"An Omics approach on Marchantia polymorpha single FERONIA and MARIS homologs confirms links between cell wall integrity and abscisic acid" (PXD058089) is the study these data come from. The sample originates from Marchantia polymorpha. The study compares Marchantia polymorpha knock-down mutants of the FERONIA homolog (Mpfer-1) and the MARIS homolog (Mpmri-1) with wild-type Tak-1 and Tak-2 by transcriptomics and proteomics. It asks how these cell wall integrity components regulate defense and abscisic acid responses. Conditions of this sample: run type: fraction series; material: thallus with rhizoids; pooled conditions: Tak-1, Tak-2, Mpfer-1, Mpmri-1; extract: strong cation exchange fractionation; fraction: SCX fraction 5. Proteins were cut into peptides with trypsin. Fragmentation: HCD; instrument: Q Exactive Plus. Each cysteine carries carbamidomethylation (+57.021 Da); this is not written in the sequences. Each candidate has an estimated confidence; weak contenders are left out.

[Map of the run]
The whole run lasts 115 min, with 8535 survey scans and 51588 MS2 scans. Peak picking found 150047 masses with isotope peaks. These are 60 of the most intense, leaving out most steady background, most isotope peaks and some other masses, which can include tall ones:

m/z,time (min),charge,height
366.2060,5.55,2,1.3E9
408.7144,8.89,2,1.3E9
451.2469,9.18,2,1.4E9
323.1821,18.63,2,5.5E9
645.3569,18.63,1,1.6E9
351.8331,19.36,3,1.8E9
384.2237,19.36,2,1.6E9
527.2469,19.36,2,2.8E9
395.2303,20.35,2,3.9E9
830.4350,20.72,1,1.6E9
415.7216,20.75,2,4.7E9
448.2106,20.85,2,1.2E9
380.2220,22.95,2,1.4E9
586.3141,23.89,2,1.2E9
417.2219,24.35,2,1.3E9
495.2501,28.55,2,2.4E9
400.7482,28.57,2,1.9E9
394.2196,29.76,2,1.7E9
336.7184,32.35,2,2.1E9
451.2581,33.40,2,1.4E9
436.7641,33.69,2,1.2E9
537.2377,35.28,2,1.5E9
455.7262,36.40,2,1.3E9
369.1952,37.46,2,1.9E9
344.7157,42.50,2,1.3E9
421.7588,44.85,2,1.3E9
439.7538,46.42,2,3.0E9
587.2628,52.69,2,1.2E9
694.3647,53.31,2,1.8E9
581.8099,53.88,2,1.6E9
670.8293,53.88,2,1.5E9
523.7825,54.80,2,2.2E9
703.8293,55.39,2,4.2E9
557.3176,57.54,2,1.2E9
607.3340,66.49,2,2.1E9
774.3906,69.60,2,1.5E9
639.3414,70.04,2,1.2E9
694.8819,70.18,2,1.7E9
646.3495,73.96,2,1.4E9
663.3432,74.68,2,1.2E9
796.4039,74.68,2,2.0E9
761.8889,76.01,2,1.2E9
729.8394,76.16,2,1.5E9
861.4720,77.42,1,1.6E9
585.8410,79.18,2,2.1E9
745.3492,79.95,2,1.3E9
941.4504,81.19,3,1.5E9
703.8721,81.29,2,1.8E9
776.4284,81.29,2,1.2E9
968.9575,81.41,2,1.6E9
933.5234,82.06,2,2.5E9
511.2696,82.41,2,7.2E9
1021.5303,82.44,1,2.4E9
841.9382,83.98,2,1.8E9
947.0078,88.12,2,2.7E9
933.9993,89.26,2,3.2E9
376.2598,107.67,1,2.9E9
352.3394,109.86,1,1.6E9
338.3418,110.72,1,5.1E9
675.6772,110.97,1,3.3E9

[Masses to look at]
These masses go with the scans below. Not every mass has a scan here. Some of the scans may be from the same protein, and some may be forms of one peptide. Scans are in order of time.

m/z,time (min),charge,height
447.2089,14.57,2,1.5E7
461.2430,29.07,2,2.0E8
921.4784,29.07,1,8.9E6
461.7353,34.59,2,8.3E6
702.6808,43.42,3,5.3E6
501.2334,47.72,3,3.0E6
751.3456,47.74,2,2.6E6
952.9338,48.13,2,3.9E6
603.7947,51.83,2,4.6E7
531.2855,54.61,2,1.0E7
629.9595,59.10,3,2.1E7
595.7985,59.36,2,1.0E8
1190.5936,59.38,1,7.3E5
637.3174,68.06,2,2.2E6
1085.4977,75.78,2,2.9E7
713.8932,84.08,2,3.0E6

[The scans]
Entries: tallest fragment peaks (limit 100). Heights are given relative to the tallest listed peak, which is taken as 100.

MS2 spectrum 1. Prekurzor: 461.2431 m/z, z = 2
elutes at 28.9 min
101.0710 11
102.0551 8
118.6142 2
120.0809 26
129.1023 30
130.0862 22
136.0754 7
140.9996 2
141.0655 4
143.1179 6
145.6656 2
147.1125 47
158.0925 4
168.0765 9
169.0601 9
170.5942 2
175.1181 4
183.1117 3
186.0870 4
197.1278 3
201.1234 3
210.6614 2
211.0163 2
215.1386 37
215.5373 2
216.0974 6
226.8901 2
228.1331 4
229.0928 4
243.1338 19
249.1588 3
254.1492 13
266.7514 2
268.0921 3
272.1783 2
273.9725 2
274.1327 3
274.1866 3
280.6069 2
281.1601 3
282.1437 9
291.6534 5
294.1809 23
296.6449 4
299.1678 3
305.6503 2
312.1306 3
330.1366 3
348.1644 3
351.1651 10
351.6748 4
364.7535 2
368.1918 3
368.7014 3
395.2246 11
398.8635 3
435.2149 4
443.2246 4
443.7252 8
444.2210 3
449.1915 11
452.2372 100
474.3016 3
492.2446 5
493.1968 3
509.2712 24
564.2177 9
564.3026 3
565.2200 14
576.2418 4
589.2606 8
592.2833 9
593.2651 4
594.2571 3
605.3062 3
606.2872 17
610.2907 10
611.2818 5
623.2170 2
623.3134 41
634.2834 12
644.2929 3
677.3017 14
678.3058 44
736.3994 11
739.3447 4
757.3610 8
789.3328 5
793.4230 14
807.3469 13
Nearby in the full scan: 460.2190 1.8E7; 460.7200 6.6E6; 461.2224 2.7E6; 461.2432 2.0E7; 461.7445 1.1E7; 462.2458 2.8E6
Peak identities: a1 at 101.0710; immonium F at 120.0809; y1-H2O at 129.1023; y1-NH3 at 130.0862; y1 at 147.1125; a2 at 158.0925; b2-H2O at 168.0765; b2-NH3 at 169.0601; b2 at 186.0870; int(NT) at 216.0974; int(LN) at 228.1331; int(NN) at 229.0928; b3-H2O at 281.1601; b3-NH3 at 282.1437; y2 at 294.1809; b3 at 299.1678; y6²⁺ at 368.7014; y3 at 395.2246; int(LNNT) at 443.2246; prec-H2O²⁺ at 452.2372; y4-NH3 at 492.2446; y4 at 509.2712; y5-H2O at 605.3062; y5-NH3 at 606.2872; b6-H2O at 610.2907; b6-NH3 at 611.2818; y5 at 623.3134; y6 at 736.3994; b7-H2O at 757.3610; y7 at 793.4230
Potential peptides:
1) QGLNNTFK 0.99
Protein: Bet v I/Major latex protein domain-containing protein (AXG93_4776s1200, A0A176VV36)

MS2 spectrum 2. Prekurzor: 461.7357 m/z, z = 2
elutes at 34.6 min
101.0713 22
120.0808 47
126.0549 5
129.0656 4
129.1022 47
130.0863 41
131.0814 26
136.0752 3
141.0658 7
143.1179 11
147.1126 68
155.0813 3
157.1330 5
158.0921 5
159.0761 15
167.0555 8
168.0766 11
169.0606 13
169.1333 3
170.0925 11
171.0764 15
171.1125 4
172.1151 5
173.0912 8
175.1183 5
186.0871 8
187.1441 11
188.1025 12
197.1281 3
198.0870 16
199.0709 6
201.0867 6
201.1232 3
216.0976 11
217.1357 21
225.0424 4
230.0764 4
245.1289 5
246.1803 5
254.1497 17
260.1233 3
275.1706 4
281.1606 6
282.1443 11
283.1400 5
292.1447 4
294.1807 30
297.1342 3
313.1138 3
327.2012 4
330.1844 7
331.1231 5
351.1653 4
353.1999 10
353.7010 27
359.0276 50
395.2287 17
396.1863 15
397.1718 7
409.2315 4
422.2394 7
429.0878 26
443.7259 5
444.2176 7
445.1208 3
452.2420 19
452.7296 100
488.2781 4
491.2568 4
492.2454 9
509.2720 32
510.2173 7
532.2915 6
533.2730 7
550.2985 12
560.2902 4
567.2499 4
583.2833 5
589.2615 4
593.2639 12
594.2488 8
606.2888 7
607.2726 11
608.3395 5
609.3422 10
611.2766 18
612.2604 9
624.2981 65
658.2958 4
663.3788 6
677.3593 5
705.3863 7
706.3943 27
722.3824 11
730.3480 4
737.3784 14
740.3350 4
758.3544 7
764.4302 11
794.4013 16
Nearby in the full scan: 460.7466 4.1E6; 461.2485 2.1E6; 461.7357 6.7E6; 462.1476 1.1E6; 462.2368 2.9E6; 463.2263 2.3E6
Relative to scan 1, this peptide measures about 0.99 Da heavier. Shared peaks include scan 1's b2, y1, y2, y3 and y4. Moved by the same mass: scan 1's y5 to 624.2981, y6 to 737.3784, y7 to 794.4013.
Peak identities: a1 at 101.0713; immonium F at 120.0808; y1-H2O at 129.1022; y1-NH3 at 130.0863; int(GL-CO) at 143.1179; y1 at 147.1126; a2 at 158.0921; b2-H2O at 168.0766; b2-NH3 at 169.0606; int(GL) at 171.1125; b2 at 186.0871; int(NT-CO) at 188.1025; int(NT-H2O) at 198.0870; int(NT) at 216.0976; int(N(+0.98)N) at 230.0764; b3-H2O at 281.1606; b3-NH3 at 282.1443; y2 at 294.1807; int(N(+0.98)NT-H2O) at 313.1138; int(N(+0.98)NT) at 331.1231; y3 at 395.2287; b4-H2O at 396.1863; b4-NH3 at 397.1718; prec-H2O²⁺ at 452.7296; y4-H2O at 491.2568; y4-NH3 at 492.2454; y4 at 509.2720; y5-H2O at 606.2888; y5-NH3 at 607.2726; b6-H2O at 611.2766; b6-NH3 at 612.2604; y5 at 624.2981; y6 at 737.3784; y7 at 794.4013
Potential peptides:
1) QGLN(+0.98)NTFK 0.99
Protein: Bet v I/Major latex protein domain-containing protein (AXG93_4776s1200, A0A176VV36)

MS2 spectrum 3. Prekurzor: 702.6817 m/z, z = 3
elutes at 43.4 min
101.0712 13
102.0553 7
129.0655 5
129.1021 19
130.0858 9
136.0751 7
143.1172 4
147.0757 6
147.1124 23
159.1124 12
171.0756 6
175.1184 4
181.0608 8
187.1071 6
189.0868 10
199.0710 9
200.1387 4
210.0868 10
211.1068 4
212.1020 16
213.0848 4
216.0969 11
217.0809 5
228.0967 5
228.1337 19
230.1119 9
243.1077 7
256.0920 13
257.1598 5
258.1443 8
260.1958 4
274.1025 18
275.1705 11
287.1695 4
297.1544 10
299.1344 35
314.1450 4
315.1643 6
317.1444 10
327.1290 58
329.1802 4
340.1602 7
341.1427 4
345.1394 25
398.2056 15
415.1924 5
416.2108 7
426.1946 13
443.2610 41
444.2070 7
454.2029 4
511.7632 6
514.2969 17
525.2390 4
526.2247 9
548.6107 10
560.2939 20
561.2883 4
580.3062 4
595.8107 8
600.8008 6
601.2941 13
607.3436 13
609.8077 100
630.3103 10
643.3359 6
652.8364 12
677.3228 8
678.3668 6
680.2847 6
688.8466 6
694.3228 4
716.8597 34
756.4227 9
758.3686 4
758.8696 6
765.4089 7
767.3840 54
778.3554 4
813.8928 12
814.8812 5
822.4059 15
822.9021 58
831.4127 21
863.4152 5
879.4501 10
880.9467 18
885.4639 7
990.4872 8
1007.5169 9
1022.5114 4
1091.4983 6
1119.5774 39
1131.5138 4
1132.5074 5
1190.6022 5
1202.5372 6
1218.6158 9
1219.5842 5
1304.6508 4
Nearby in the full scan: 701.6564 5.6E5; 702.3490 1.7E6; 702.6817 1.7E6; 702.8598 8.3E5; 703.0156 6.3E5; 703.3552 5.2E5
Peak identities: immonium Q at 101.0712; a1 at 102.0553; int(GA) at 129.0655; y1-H2O at 129.1021; y1-NH3 at 130.0858; y1 at 147.1124; a2 at 189.0868; b2-H2O at 199.0710; int(VQ-CO) at 200.1387; int(QT-H2O) at 212.1020; int(SGA) at 216.0969; b2 at 217.0809; int(VQ) at 228.1337; int(QT) at 230.1119; int(GAN) at 243.1077; b3-H2O at 256.0920; y2-H2O at 257.1598; y2-NH3 at 258.1443; b3 at 274.1025; y2 at 275.1705; int(PAQ) at 297.1544; int(GANA) at 314.1450; int(SGAV) at 315.1643; a4 at 317.1444; b4-H2O at 327.1290; y3-NH3 at 329.1802; b4 at 345.1394; a5 at 416.2108; b5-H2O at 426.1946; y4 at 443.2610; b5 at 444.2070; y9²⁺ at 511.7632; y5 at 514.2969; y10²⁺ at 560.2939; y11²⁺ at 595.8107; y6 at 643.3359; y12²⁺ at 652.8364; int(PHELEA) at 677.3228; y14²⁺ at 716.8597; y7 at 756.4227; y15-NH3²⁺ at 758.8696; y15²⁺ at 767.3840; y16-H2O²⁺ at 822.4059; y16-NH3²⁺ at 822.9021; y16²⁺ at 831.4127; y17²⁺ at 880.9467; y8 at 885.4639; y10 at 1119.5774; y11 at 1190.6022; y12 at 1304.6508
Potential peptides:
1) ESGAVQTGANAPHELEAPAQK as its M+1 isotope 0.99
Protein: methylated diphthine methylhydrolase (Mp_5g06200, A0AAF6BFH8)

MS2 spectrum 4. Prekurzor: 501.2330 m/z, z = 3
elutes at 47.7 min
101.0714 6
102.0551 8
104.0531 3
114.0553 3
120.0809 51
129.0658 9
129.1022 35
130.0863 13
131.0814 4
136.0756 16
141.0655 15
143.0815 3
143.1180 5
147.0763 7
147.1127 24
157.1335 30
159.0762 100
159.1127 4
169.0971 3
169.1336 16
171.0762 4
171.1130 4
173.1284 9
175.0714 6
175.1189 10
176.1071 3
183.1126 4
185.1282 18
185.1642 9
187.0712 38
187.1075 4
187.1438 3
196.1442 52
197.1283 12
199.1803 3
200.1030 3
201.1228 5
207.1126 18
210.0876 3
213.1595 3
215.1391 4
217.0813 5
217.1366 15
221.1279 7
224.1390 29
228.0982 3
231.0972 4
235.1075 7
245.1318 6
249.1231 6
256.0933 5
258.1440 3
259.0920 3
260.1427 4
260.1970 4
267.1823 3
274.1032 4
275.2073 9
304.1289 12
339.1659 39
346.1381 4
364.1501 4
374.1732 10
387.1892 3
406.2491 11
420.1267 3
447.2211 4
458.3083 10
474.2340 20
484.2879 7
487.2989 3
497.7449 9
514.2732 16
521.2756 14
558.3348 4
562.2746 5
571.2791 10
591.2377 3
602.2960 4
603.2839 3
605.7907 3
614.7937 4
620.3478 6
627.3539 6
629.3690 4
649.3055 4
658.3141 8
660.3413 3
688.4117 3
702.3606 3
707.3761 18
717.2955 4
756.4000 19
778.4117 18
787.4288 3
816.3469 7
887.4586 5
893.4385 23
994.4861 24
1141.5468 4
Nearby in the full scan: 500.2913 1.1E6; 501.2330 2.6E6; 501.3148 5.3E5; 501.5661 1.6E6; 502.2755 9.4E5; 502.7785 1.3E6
Peak identities: immonium M at 104.0531; immonium F at 120.0809; y1-H2O at 129.1022; y1-NH3 at 130.0863; y1 at 147.1127; a2 at 159.0762; b2 at 187.0712; b3-H2O at 256.0933; int(ASV) at 258.1440; b3 at 274.1032; y2 at 275.2073; int(FTD-H2O) at 346.1381; int(FTD) at 364.1501; y3 at 406.2491; y8²⁺ at 447.2211; int(VDMK) at 474.2340; y9²⁺ at 497.7449; y4 at 521.2756; y10-H2O²⁺ at 562.2746; y10²⁺ at 571.2791; b6-H2O at 591.2377; y11-H2O²⁺ at 605.7907; y11²⁺ at 614.7937; y5 at 620.3478; y12-H2O²⁺ at 649.3055; y12²⁺ at 658.3141; y6 at 707.3761; y7 at 778.4117; y8 at 893.4385; y9 at 994.4861; y10 at 1141.5468
Potential peptides:
1) DASSFTDASVDMKK 0.99
Protein: LysM domain-containing protein (AXG93_3265s1020, A0A176VM98)
Probable co-eluting peptide: LMELPNQR (2+, m/z 500.77): y1 at 175.1189; b2 at 245.1318; b3 at 374.1732; y4 at 514.2732; y5 at 627.3539; y6 at 756.4000

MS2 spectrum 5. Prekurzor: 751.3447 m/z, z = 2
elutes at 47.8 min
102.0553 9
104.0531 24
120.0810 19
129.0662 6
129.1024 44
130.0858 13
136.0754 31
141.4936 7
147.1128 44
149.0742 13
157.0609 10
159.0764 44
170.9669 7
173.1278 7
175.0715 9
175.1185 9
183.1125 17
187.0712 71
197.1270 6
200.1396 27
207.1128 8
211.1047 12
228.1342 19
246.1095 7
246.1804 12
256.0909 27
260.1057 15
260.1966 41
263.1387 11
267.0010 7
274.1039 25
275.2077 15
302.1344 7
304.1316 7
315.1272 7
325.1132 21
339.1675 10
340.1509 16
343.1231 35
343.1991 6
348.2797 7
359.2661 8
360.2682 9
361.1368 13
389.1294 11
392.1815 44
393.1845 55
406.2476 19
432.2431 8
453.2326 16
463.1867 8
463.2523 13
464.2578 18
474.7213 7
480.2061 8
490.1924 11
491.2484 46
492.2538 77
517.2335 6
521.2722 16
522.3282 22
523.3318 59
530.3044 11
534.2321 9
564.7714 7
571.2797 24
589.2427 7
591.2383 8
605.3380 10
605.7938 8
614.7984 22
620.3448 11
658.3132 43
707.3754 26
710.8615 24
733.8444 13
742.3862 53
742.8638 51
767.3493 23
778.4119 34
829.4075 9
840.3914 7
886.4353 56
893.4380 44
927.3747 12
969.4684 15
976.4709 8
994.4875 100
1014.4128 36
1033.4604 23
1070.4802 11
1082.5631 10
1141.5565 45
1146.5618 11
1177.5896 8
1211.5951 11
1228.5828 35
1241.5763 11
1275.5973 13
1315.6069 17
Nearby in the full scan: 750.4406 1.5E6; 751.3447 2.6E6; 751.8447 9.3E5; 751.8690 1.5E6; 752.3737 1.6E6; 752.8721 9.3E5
The same neutral mass as scan 4, at another charge and at about the same time. Shared peaks include that scan's y6, y7, y8, y9, y10, y10²⁺, y11²⁺ and y12²⁺.
Peak identities: immonium M at 104.0531; immonium F at 120.0810; y1-H2O at 129.1024; y1-NH3 at 130.0858; y1 at 147.1128; a2 at 159.0764; b2 at 187.0712; a3 at 246.1095; b3-H2O at 256.0909; b3 at 274.1039; y2 at 275.2077; int(SVD) at 302.1344; b4-H2O at 343.1231; b4 at 361.1368; y3 at 406.2476; b5-H2O at 490.1924; y4 at 521.2722; y10²⁺ at 571.2797; b6-H2O at 591.2383; y11-H2O²⁺ at 605.7938; y11²⁺ at 614.7984; y5 at 620.3448; y12²⁺ at 658.3132; y6 at 707.3754; y7 at 778.4119; y8 at 893.4380; y9-H2O at 976.4709; y9 at 994.4875; y10 at 1141.5565; y11 at 1228.5828
Potential peptides:
1) DASSFTDASVDMKK 0.99
Protein: LysM domain-containing protein (AXG93_3265s1020, A0A176VM98)
Probable co-eluting peptide: QVELM(+15.99)GSPDQINR (2+, m/z 751.87): y1 at 175.1185; b2 at 228.1342; y4 at 530.3044; y6 at 742.3862; y8 at 886.4353; y10 at 1146.5618; y11 at 1275.5973

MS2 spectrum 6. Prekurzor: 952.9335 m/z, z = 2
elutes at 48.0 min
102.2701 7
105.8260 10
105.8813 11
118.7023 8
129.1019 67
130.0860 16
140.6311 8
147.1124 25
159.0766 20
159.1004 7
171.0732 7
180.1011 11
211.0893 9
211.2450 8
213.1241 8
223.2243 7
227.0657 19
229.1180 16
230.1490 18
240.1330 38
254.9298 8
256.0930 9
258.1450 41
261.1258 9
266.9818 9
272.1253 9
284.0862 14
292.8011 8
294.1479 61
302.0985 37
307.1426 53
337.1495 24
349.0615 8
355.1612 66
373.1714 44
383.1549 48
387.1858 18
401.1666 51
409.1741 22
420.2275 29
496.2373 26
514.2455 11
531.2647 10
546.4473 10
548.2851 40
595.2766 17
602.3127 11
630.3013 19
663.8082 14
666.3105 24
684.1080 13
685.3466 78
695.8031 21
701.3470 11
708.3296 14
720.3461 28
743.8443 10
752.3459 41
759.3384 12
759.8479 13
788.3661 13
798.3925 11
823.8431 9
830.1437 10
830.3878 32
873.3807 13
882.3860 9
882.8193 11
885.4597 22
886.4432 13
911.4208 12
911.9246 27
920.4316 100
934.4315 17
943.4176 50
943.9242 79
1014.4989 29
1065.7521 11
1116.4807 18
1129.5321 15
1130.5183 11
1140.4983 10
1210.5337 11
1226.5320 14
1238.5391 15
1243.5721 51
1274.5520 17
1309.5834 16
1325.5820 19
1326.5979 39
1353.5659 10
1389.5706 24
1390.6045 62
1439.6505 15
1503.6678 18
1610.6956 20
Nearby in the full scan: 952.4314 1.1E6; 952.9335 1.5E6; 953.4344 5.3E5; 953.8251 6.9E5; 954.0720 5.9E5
Peak identities: y1-H2O at 129.1019; y1-NH3 at 130.0860; y1 at 147.1124; b2 at 159.0766; a3 at 230.1490; b3-H2O at 240.1330; b3 at 258.1450; y2 at 294.1479; int(EKD-H2O) at 355.1612; int(EKD) at 373.1714; b4 at 387.1858; y3 at 409.1741; y5 at 595.2766; a6 at 602.3127; b6 at 630.3013; y6 at 666.3105; b7 at 701.3470; y14²⁺ at 759.3384; b8 at 788.3661; y8 at 882.3860; prec-CH4SO²⁺ at 920.4316; prec-H2O²⁺ at 943.4176; prec-NH3²⁺ at 943.9242; y10 at 1116.4807; b12 at 1238.5391; y12 at 1274.5520; b13 at 1309.5834; y13-CH4SO at 1325.5820; y13 at 1389.5706; b16 at 1610.6956
Potential peptides:
1) SAVEKDASSFTDASVDM(+15.99)K as its M+1 isotope 0.99
Protein: LysM domain-containing protein (AXG93_3265s1020, A0A176VM98)
Probable co-eluting peptide: EDGVIM(+15.99)NDETVHQLCK (2+, m/z 952.43): b3 at 302.0985; y2 at 307.1426; b4 at 401.1666; y3 at 420.2275; b5 at 514.2455; y4 at 548.2851; y5 at 685.3466; y7 at 885.4597; y8 at 1014.4989; y9 at 1129.5321; y10 at 1243.5721; y11 at 1390.6045

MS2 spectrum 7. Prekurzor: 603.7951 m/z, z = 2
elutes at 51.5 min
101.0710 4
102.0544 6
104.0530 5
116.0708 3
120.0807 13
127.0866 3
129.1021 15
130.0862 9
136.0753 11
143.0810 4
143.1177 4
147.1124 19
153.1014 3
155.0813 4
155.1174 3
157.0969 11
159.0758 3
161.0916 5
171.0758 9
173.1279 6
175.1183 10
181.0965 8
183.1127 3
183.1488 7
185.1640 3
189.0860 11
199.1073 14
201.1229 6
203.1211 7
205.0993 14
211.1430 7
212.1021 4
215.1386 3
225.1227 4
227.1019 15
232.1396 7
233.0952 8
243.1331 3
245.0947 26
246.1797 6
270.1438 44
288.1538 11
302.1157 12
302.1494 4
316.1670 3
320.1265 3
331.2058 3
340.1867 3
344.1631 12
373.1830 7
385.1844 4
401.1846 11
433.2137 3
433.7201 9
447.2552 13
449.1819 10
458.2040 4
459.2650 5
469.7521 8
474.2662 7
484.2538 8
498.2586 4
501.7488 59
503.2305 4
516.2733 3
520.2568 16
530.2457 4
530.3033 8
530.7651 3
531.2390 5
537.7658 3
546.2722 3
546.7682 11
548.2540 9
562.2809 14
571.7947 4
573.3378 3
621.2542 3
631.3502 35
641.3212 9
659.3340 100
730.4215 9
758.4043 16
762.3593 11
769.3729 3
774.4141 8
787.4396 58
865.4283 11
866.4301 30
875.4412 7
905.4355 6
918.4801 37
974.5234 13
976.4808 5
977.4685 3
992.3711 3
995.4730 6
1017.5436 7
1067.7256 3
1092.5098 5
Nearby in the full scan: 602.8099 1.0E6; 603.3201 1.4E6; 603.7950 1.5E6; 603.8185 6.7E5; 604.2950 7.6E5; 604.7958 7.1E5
Peak identities: immonium M at 104.0530; immonium F at 120.0807; y1-H2O at 129.1021; y1-NH3 at 130.0862; y1 at 147.1124; b2 at 205.0993; y2 at 246.1797; int(GPM(+15.99)) at 302.1157; b3 at 302.1494; int(PM(+15.99)V) at 344.1631; b4-CH4SO at 385.1844; int(GPM(+15.99)V) at 401.1846; y5 at 447.2552; b4 at 449.1819; y10-CH4SO²⁺ at 469.7521; b5-CH4SO at 484.2538; y10²⁺ at 501.7488; a5 at 520.2568; b5-H2O at 530.2457; b5 at 548.2540; y6 at 562.2809; prec-CH4SO²⁺ at 571.7947; y7-H2O at 641.3212; y7 at 659.3340; y8 at 758.4043; y9 at 905.4355
Potential peptides:
1) FGPM(+15.99)VPN(+0.98)GGSVK 0.99
Protein: Bet v I/Major latex protein domain-containing protein (AXG93_4776s1200, A0A176VV36)

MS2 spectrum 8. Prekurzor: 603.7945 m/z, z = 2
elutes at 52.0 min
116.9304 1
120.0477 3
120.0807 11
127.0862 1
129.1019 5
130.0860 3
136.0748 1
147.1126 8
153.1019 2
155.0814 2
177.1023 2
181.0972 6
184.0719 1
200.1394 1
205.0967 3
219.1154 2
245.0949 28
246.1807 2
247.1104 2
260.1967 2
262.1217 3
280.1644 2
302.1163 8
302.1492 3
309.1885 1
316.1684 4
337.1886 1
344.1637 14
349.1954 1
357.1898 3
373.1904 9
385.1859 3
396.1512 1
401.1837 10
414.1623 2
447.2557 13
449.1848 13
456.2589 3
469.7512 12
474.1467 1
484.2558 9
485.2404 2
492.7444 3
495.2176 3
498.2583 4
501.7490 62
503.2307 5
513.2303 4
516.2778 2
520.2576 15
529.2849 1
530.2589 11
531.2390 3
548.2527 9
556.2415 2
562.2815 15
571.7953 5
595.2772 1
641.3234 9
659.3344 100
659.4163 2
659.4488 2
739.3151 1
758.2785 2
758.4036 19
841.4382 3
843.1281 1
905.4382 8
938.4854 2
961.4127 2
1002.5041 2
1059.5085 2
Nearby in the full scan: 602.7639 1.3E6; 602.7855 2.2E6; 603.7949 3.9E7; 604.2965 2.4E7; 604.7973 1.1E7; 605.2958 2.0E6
Same precursor as scan 7. Shared peaks include that scan's y1, y2, y5, y6, y7, y8, y9 and y10²⁺.
Peak identities: immonium F at 120.0807; int(GP-CO) at 127.0862; y1-H2O at 129.1019; y1-NH3 at 130.0860; y1 at 147.1126; int(GP) at 155.0814; a2 at 177.1023; b2 at 205.0967; int(M(+15.99)V-CO) at 219.1154; int(PM(+15.99)) at 245.0949; y2 at 246.1807; int(M(+15.99)V) at 247.1104; int(GPM(+15.99)) at 302.1163; b3 at 302.1492; int(PM(+15.99)V) at 344.1637; b4-CH4SO at 385.1859; int(GPM(+15.99)V) at 401.1837; int(PN(+0.98)GGS) at 414.1623; y5 at 447.2557; b4 at 449.1848; y10-CH4SO²⁺ at 469.7512; b5-CH4SO at 484.2558; y10-H2O²⁺ at 492.7444; y11-CH4SO²⁺ at 498.2583; y10²⁺ at 501.7490; int(PN(+0.98)GGSV) at 513.2303; a5 at 520.2576; y11²⁺ at 530.2589; b5 at 548.2527; int(PM(+15.99)VPN(+0.98)) at 556.2415; y6 at 562.2815; prec-CH4SO²⁺ at 571.7953; prec-NH3²⁺ at 595.2772; y7-H2O at 641.3234; y7 at 659.3344; y8 at 758.4036; y9-CH4SO at 841.4382; y9 at 905.4382; b10 at 961.4127; y11 at 1059.5085
Potential peptides:
1) FGPM(+15.99)VPN(+0.98)GGSVK 0.99
Protein: Bet v I/Major latex protein domain-containing protein (AXG93_4776s1200, A0A176VV36)

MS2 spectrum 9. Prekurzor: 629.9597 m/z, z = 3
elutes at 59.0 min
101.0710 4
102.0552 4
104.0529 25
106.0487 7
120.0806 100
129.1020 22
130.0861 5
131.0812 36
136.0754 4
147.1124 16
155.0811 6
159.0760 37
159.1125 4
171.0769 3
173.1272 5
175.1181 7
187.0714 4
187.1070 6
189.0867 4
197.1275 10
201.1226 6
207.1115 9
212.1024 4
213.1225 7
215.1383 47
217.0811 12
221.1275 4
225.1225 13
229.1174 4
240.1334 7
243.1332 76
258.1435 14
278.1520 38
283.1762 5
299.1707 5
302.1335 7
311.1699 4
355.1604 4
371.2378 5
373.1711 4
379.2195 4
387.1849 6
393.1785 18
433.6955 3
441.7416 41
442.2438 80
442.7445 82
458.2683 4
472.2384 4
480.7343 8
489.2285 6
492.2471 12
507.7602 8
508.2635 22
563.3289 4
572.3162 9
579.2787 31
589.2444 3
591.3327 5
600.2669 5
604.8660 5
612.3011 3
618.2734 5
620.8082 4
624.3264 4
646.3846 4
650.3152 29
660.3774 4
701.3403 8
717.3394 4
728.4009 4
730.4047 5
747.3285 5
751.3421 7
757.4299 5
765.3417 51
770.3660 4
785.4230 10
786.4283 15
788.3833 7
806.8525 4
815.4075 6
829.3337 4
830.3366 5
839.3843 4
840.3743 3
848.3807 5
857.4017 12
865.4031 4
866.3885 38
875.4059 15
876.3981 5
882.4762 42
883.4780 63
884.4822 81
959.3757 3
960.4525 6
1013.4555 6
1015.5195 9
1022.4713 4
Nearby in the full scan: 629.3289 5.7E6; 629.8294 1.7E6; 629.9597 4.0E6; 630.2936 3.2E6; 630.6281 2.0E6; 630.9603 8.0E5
Peak identities: immonium E at 102.0552; immonium M at 104.0529; immonium F at 120.0806; y1-H2O at 129.1020; y1-NH3 at 130.0861; a2 at 131.0812; y1 at 147.1124; b2 at 159.0760; b3-H2O at 240.1334; b3 at 258.1435; y2 at 278.1520; int(SVD) at 302.1335; int(EKD-H2O) at 355.1604; int(EKD) at 373.1711; b4 at 387.1849; y3 at 393.1785; y8²⁺ at 433.6955; int(VEKD) at 472.2384; y4 at 492.2471; y5 at 579.2787; b6-H2O at 612.3011; y6 at 650.3152; b7 at 701.3403; y7-H2O at 747.3285; y14²⁺ at 751.3421; y7 at 765.3417; b8-H2O at 770.3660; y15-H2O²⁺ at 806.8525; y8-H2O at 848.3807; b9-H2O at 857.4017; y16²⁺ at 865.4031; y8 at 866.3885; b9 at 875.4059; y9 at 1013.4555; b10 at 1022.4713
Potential peptides:
1) SAVEKDASSFTDASVDMK 0.99
Protein: LysM domain-containing protein (AXG93_3265s1020, A0A176VM98)

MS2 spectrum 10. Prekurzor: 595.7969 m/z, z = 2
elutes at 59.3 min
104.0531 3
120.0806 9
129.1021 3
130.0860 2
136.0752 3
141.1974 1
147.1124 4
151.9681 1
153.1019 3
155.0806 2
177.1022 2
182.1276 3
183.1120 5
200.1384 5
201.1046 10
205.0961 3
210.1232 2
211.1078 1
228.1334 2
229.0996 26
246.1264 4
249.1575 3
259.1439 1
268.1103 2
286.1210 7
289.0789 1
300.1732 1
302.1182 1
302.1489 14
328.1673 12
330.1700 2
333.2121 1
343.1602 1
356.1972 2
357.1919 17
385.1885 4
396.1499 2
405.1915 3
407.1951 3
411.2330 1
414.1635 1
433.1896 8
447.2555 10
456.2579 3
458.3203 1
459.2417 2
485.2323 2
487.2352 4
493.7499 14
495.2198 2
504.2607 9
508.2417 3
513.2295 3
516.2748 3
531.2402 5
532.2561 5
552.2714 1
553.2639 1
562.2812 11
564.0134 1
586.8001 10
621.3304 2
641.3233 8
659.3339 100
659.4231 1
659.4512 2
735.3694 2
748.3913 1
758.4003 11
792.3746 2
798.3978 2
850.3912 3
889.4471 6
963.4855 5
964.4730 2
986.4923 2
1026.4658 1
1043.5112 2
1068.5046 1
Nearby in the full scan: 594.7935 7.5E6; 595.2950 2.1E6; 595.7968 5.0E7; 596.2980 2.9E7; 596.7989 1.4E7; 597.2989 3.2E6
Compared with scan 8, the neutral mass is about 16.00 Da lighter. The peaks in common include scan 8's b2, b3, y1, y5, y6, y7 and y8. Moved by the same mass, divided by the ion's charge: scan 8's b4 to 433.1896, b5 to 532.2561, y9 to 889.4471, y10²⁺ to 493.7499, y11 to 1043.5112.
Peak identities: immonium M at 104.0531; immonium F at 120.0806; y1-H2O at 129.1021; y1-NH3 at 130.0860; y1 at 147.1124; int(GP) at 155.0806; a2 at 177.1022; int(PM-CO) at 201.1046; b2 at 205.0961; int(PM) at 229.0996; int(GPM) at 286.1210; b3 at 302.1489; int(PMV) at 328.1673; y7²⁺ at 330.1700; y3 at 333.2121; int(GPMV) at 385.1885; a4 at 405.1915; int(PN(+0.98)GGS) at 414.1635; b4 at 433.1896; y5 at 447.2555; y10-NH3²⁺ at 485.2323; y10²⁺ at 493.7499; a5 at 504.2607; int(PN(+0.98)GGSV) at 513.2295; b5 at 532.2561; y6 at 562.2812; y7-H2O at 641.3233; y7 at 659.3339; y8 at 758.4003; y9 at 889.4471; y10 at 986.4923; b11-H2O at 1026.4658; y11 at 1043.5112
Potential peptides:
1) FGPMVPN(+0.98)GGSVK 0.99
Protein: Bet v I/Major latex protein domain-containing protein (AXG93_4776s1200, A0A176VV36)

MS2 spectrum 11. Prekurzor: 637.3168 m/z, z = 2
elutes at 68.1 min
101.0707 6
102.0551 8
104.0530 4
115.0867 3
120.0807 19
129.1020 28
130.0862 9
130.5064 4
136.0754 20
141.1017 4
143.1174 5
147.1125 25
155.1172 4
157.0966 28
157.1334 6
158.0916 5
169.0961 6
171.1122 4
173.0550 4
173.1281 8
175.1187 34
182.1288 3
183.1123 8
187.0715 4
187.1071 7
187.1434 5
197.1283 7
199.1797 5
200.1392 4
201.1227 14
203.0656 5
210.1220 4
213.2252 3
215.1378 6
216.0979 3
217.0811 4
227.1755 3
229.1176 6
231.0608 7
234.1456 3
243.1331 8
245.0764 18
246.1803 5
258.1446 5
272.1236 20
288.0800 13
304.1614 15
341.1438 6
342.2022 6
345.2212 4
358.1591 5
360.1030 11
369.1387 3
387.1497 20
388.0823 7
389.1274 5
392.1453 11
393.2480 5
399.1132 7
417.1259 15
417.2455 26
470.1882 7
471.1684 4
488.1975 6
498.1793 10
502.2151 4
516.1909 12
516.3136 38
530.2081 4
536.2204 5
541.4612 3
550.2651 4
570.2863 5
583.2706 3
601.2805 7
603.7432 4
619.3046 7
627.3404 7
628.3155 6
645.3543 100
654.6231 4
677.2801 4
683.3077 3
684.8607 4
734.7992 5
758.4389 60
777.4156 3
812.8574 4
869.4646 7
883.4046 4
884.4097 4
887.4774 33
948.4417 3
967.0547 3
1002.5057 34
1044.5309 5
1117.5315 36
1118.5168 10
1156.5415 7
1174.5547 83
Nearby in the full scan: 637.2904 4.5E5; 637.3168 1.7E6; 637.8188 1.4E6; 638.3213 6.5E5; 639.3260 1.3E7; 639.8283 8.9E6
Peak identities: immonium E at 102.0551; a2 at 129.1020; b2 at 157.0966; y1-NH3 at 158.0916; int(GD) at 173.0550; y1 at 175.1187; int(EV-CO) at 201.1227; int(DD-CO) at 203.0656; int(EI-CO) at 215.1378; int(DE-CO) at 217.0811; int(EV) at 229.1176; int(DD) at 231.0608; int(EI) at 243.1331; int(DE) at 245.0764; b3 at 272.1236; int(GDD) at 288.0800; y2 at 304.1614; int(IEV) at 342.2022; int(DEI) at 358.1591; int(DDE) at 360.1030; b4-H2O at 369.1387; b4 at 387.1497; int(GDDE) at 417.1259; y3 at 417.2455; a5 at 488.1975; b5-H2O at 498.1793; b5 at 516.1909; y4 at 516.3136; y9-H2O²⁺ at 550.2651; y5-H2O at 627.3404; prec-H2O²⁺ at 628.3155; y5 at 645.3543; y6 at 758.4389; y7-H2O at 869.4646; y7 at 887.4774; y8 at 1002.5057; y9 at 1117.5315; y10-H2O at 1156.5415; y10 at 1174.5547
Potential peptides:
1) VGDDEIEVLER 0.99
Protein: methylated diphthine methylhydrolase (Mp_5g06200, A0AAF6BFH8)

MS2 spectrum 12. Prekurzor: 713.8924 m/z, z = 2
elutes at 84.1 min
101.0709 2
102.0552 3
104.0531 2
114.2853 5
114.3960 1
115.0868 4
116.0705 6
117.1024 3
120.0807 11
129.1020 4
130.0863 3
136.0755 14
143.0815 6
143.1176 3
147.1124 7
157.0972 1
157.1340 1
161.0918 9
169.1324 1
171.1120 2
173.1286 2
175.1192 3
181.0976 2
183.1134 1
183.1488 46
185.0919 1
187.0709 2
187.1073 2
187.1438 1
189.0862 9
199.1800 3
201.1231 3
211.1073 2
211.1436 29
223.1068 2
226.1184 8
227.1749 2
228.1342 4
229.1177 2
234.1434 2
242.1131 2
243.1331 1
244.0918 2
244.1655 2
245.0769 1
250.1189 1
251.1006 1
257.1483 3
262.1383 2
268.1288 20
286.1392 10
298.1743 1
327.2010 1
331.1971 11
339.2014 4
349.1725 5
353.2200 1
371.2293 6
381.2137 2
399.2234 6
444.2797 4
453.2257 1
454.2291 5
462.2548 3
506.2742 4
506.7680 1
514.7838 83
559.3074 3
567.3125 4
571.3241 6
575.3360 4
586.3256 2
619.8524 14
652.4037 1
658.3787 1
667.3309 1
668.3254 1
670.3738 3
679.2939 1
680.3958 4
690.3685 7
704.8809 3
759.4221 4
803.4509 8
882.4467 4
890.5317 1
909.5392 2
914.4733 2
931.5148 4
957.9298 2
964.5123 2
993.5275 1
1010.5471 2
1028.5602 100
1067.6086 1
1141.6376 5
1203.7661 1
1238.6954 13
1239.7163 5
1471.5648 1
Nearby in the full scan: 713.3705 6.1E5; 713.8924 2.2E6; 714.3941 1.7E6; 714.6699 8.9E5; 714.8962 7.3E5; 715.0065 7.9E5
Peak identities: none made
Potential peptides: unidentified

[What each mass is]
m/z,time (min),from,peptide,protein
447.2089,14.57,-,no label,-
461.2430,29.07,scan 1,QGLNNTFK,Bet v I/Major latex protein domain-containing protein (A0A176VV36)
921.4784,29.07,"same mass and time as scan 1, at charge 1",QGLNNTFK,Bet v I/Major latex protein domain-containing protein (A0A176VV36)
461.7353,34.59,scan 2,QGLN(+0.98)NTFK,Bet v I/Major latex protein domain-containing protein (A0A176VV36)
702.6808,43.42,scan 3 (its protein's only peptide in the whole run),ESGAVQTGANAPHELEAPAQK as its M+1 isotope,methylated diphthine methylhydrolase (A0AAF6BFH8) (rests on one peptide)
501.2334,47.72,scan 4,DASSFTDASVDMKK,LysM domain-containing protein (A0A176VM98)
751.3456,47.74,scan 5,DASSFTDASVDMKK,LysM domain-containing protein (A0A176VM98)
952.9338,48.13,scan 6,SAVEKDASSFTDASVDM(+15.99)K as its M+1 isotope,LysM domain-containing protein (A0A176VM98)
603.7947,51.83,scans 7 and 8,FGPM(+15.99)VPN(+0.98)GGSVK,Bet v I/Major latex protein domain-containing protein (A0A176VV36)
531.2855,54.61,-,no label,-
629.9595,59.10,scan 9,SAVEKDASSFTDASVDMK,LysM domain-containing protein (A0A176VM98)
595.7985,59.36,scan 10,FGPMVPN(+0.98)GGSVK,Bet v I/Major latex protein domain-containing protein (A0A176VV36)
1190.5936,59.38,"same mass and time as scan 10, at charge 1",FGPMVPN(+0.98)GGSVK,Bet v I/Major latex protein domain-containing protein (A0A176VV36)
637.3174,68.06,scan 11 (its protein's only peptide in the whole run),VGDDEIEVLER,methylated diphthine methylhydrolase (A0AAF6BFH8) (rests on one peptide)
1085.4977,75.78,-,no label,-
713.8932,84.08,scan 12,no label,-

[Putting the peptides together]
- Scans 1, 2, 7, 8 and 10: 2 peptides of Bet v I/Major latex protein domain-containing protein (AXG93_4776s1200, A0A176VV36). These scans cover residues 56-67 and 137-144 of its 154 residues.
- Scans 3 and 11: 2 peptides of methylated diphthine methylhydrolase (Mp_5g06200, A0AAF6BFH8). These scans cover residues 291-301 and 323-343 of its 390 residues.
- Scans 4, 5, 6 and 9: 2 peptides of LysM domain-containing protein (AXG93_3265s1020, A0A176VM98). These scans cover residues 47-65 of its 174 residues.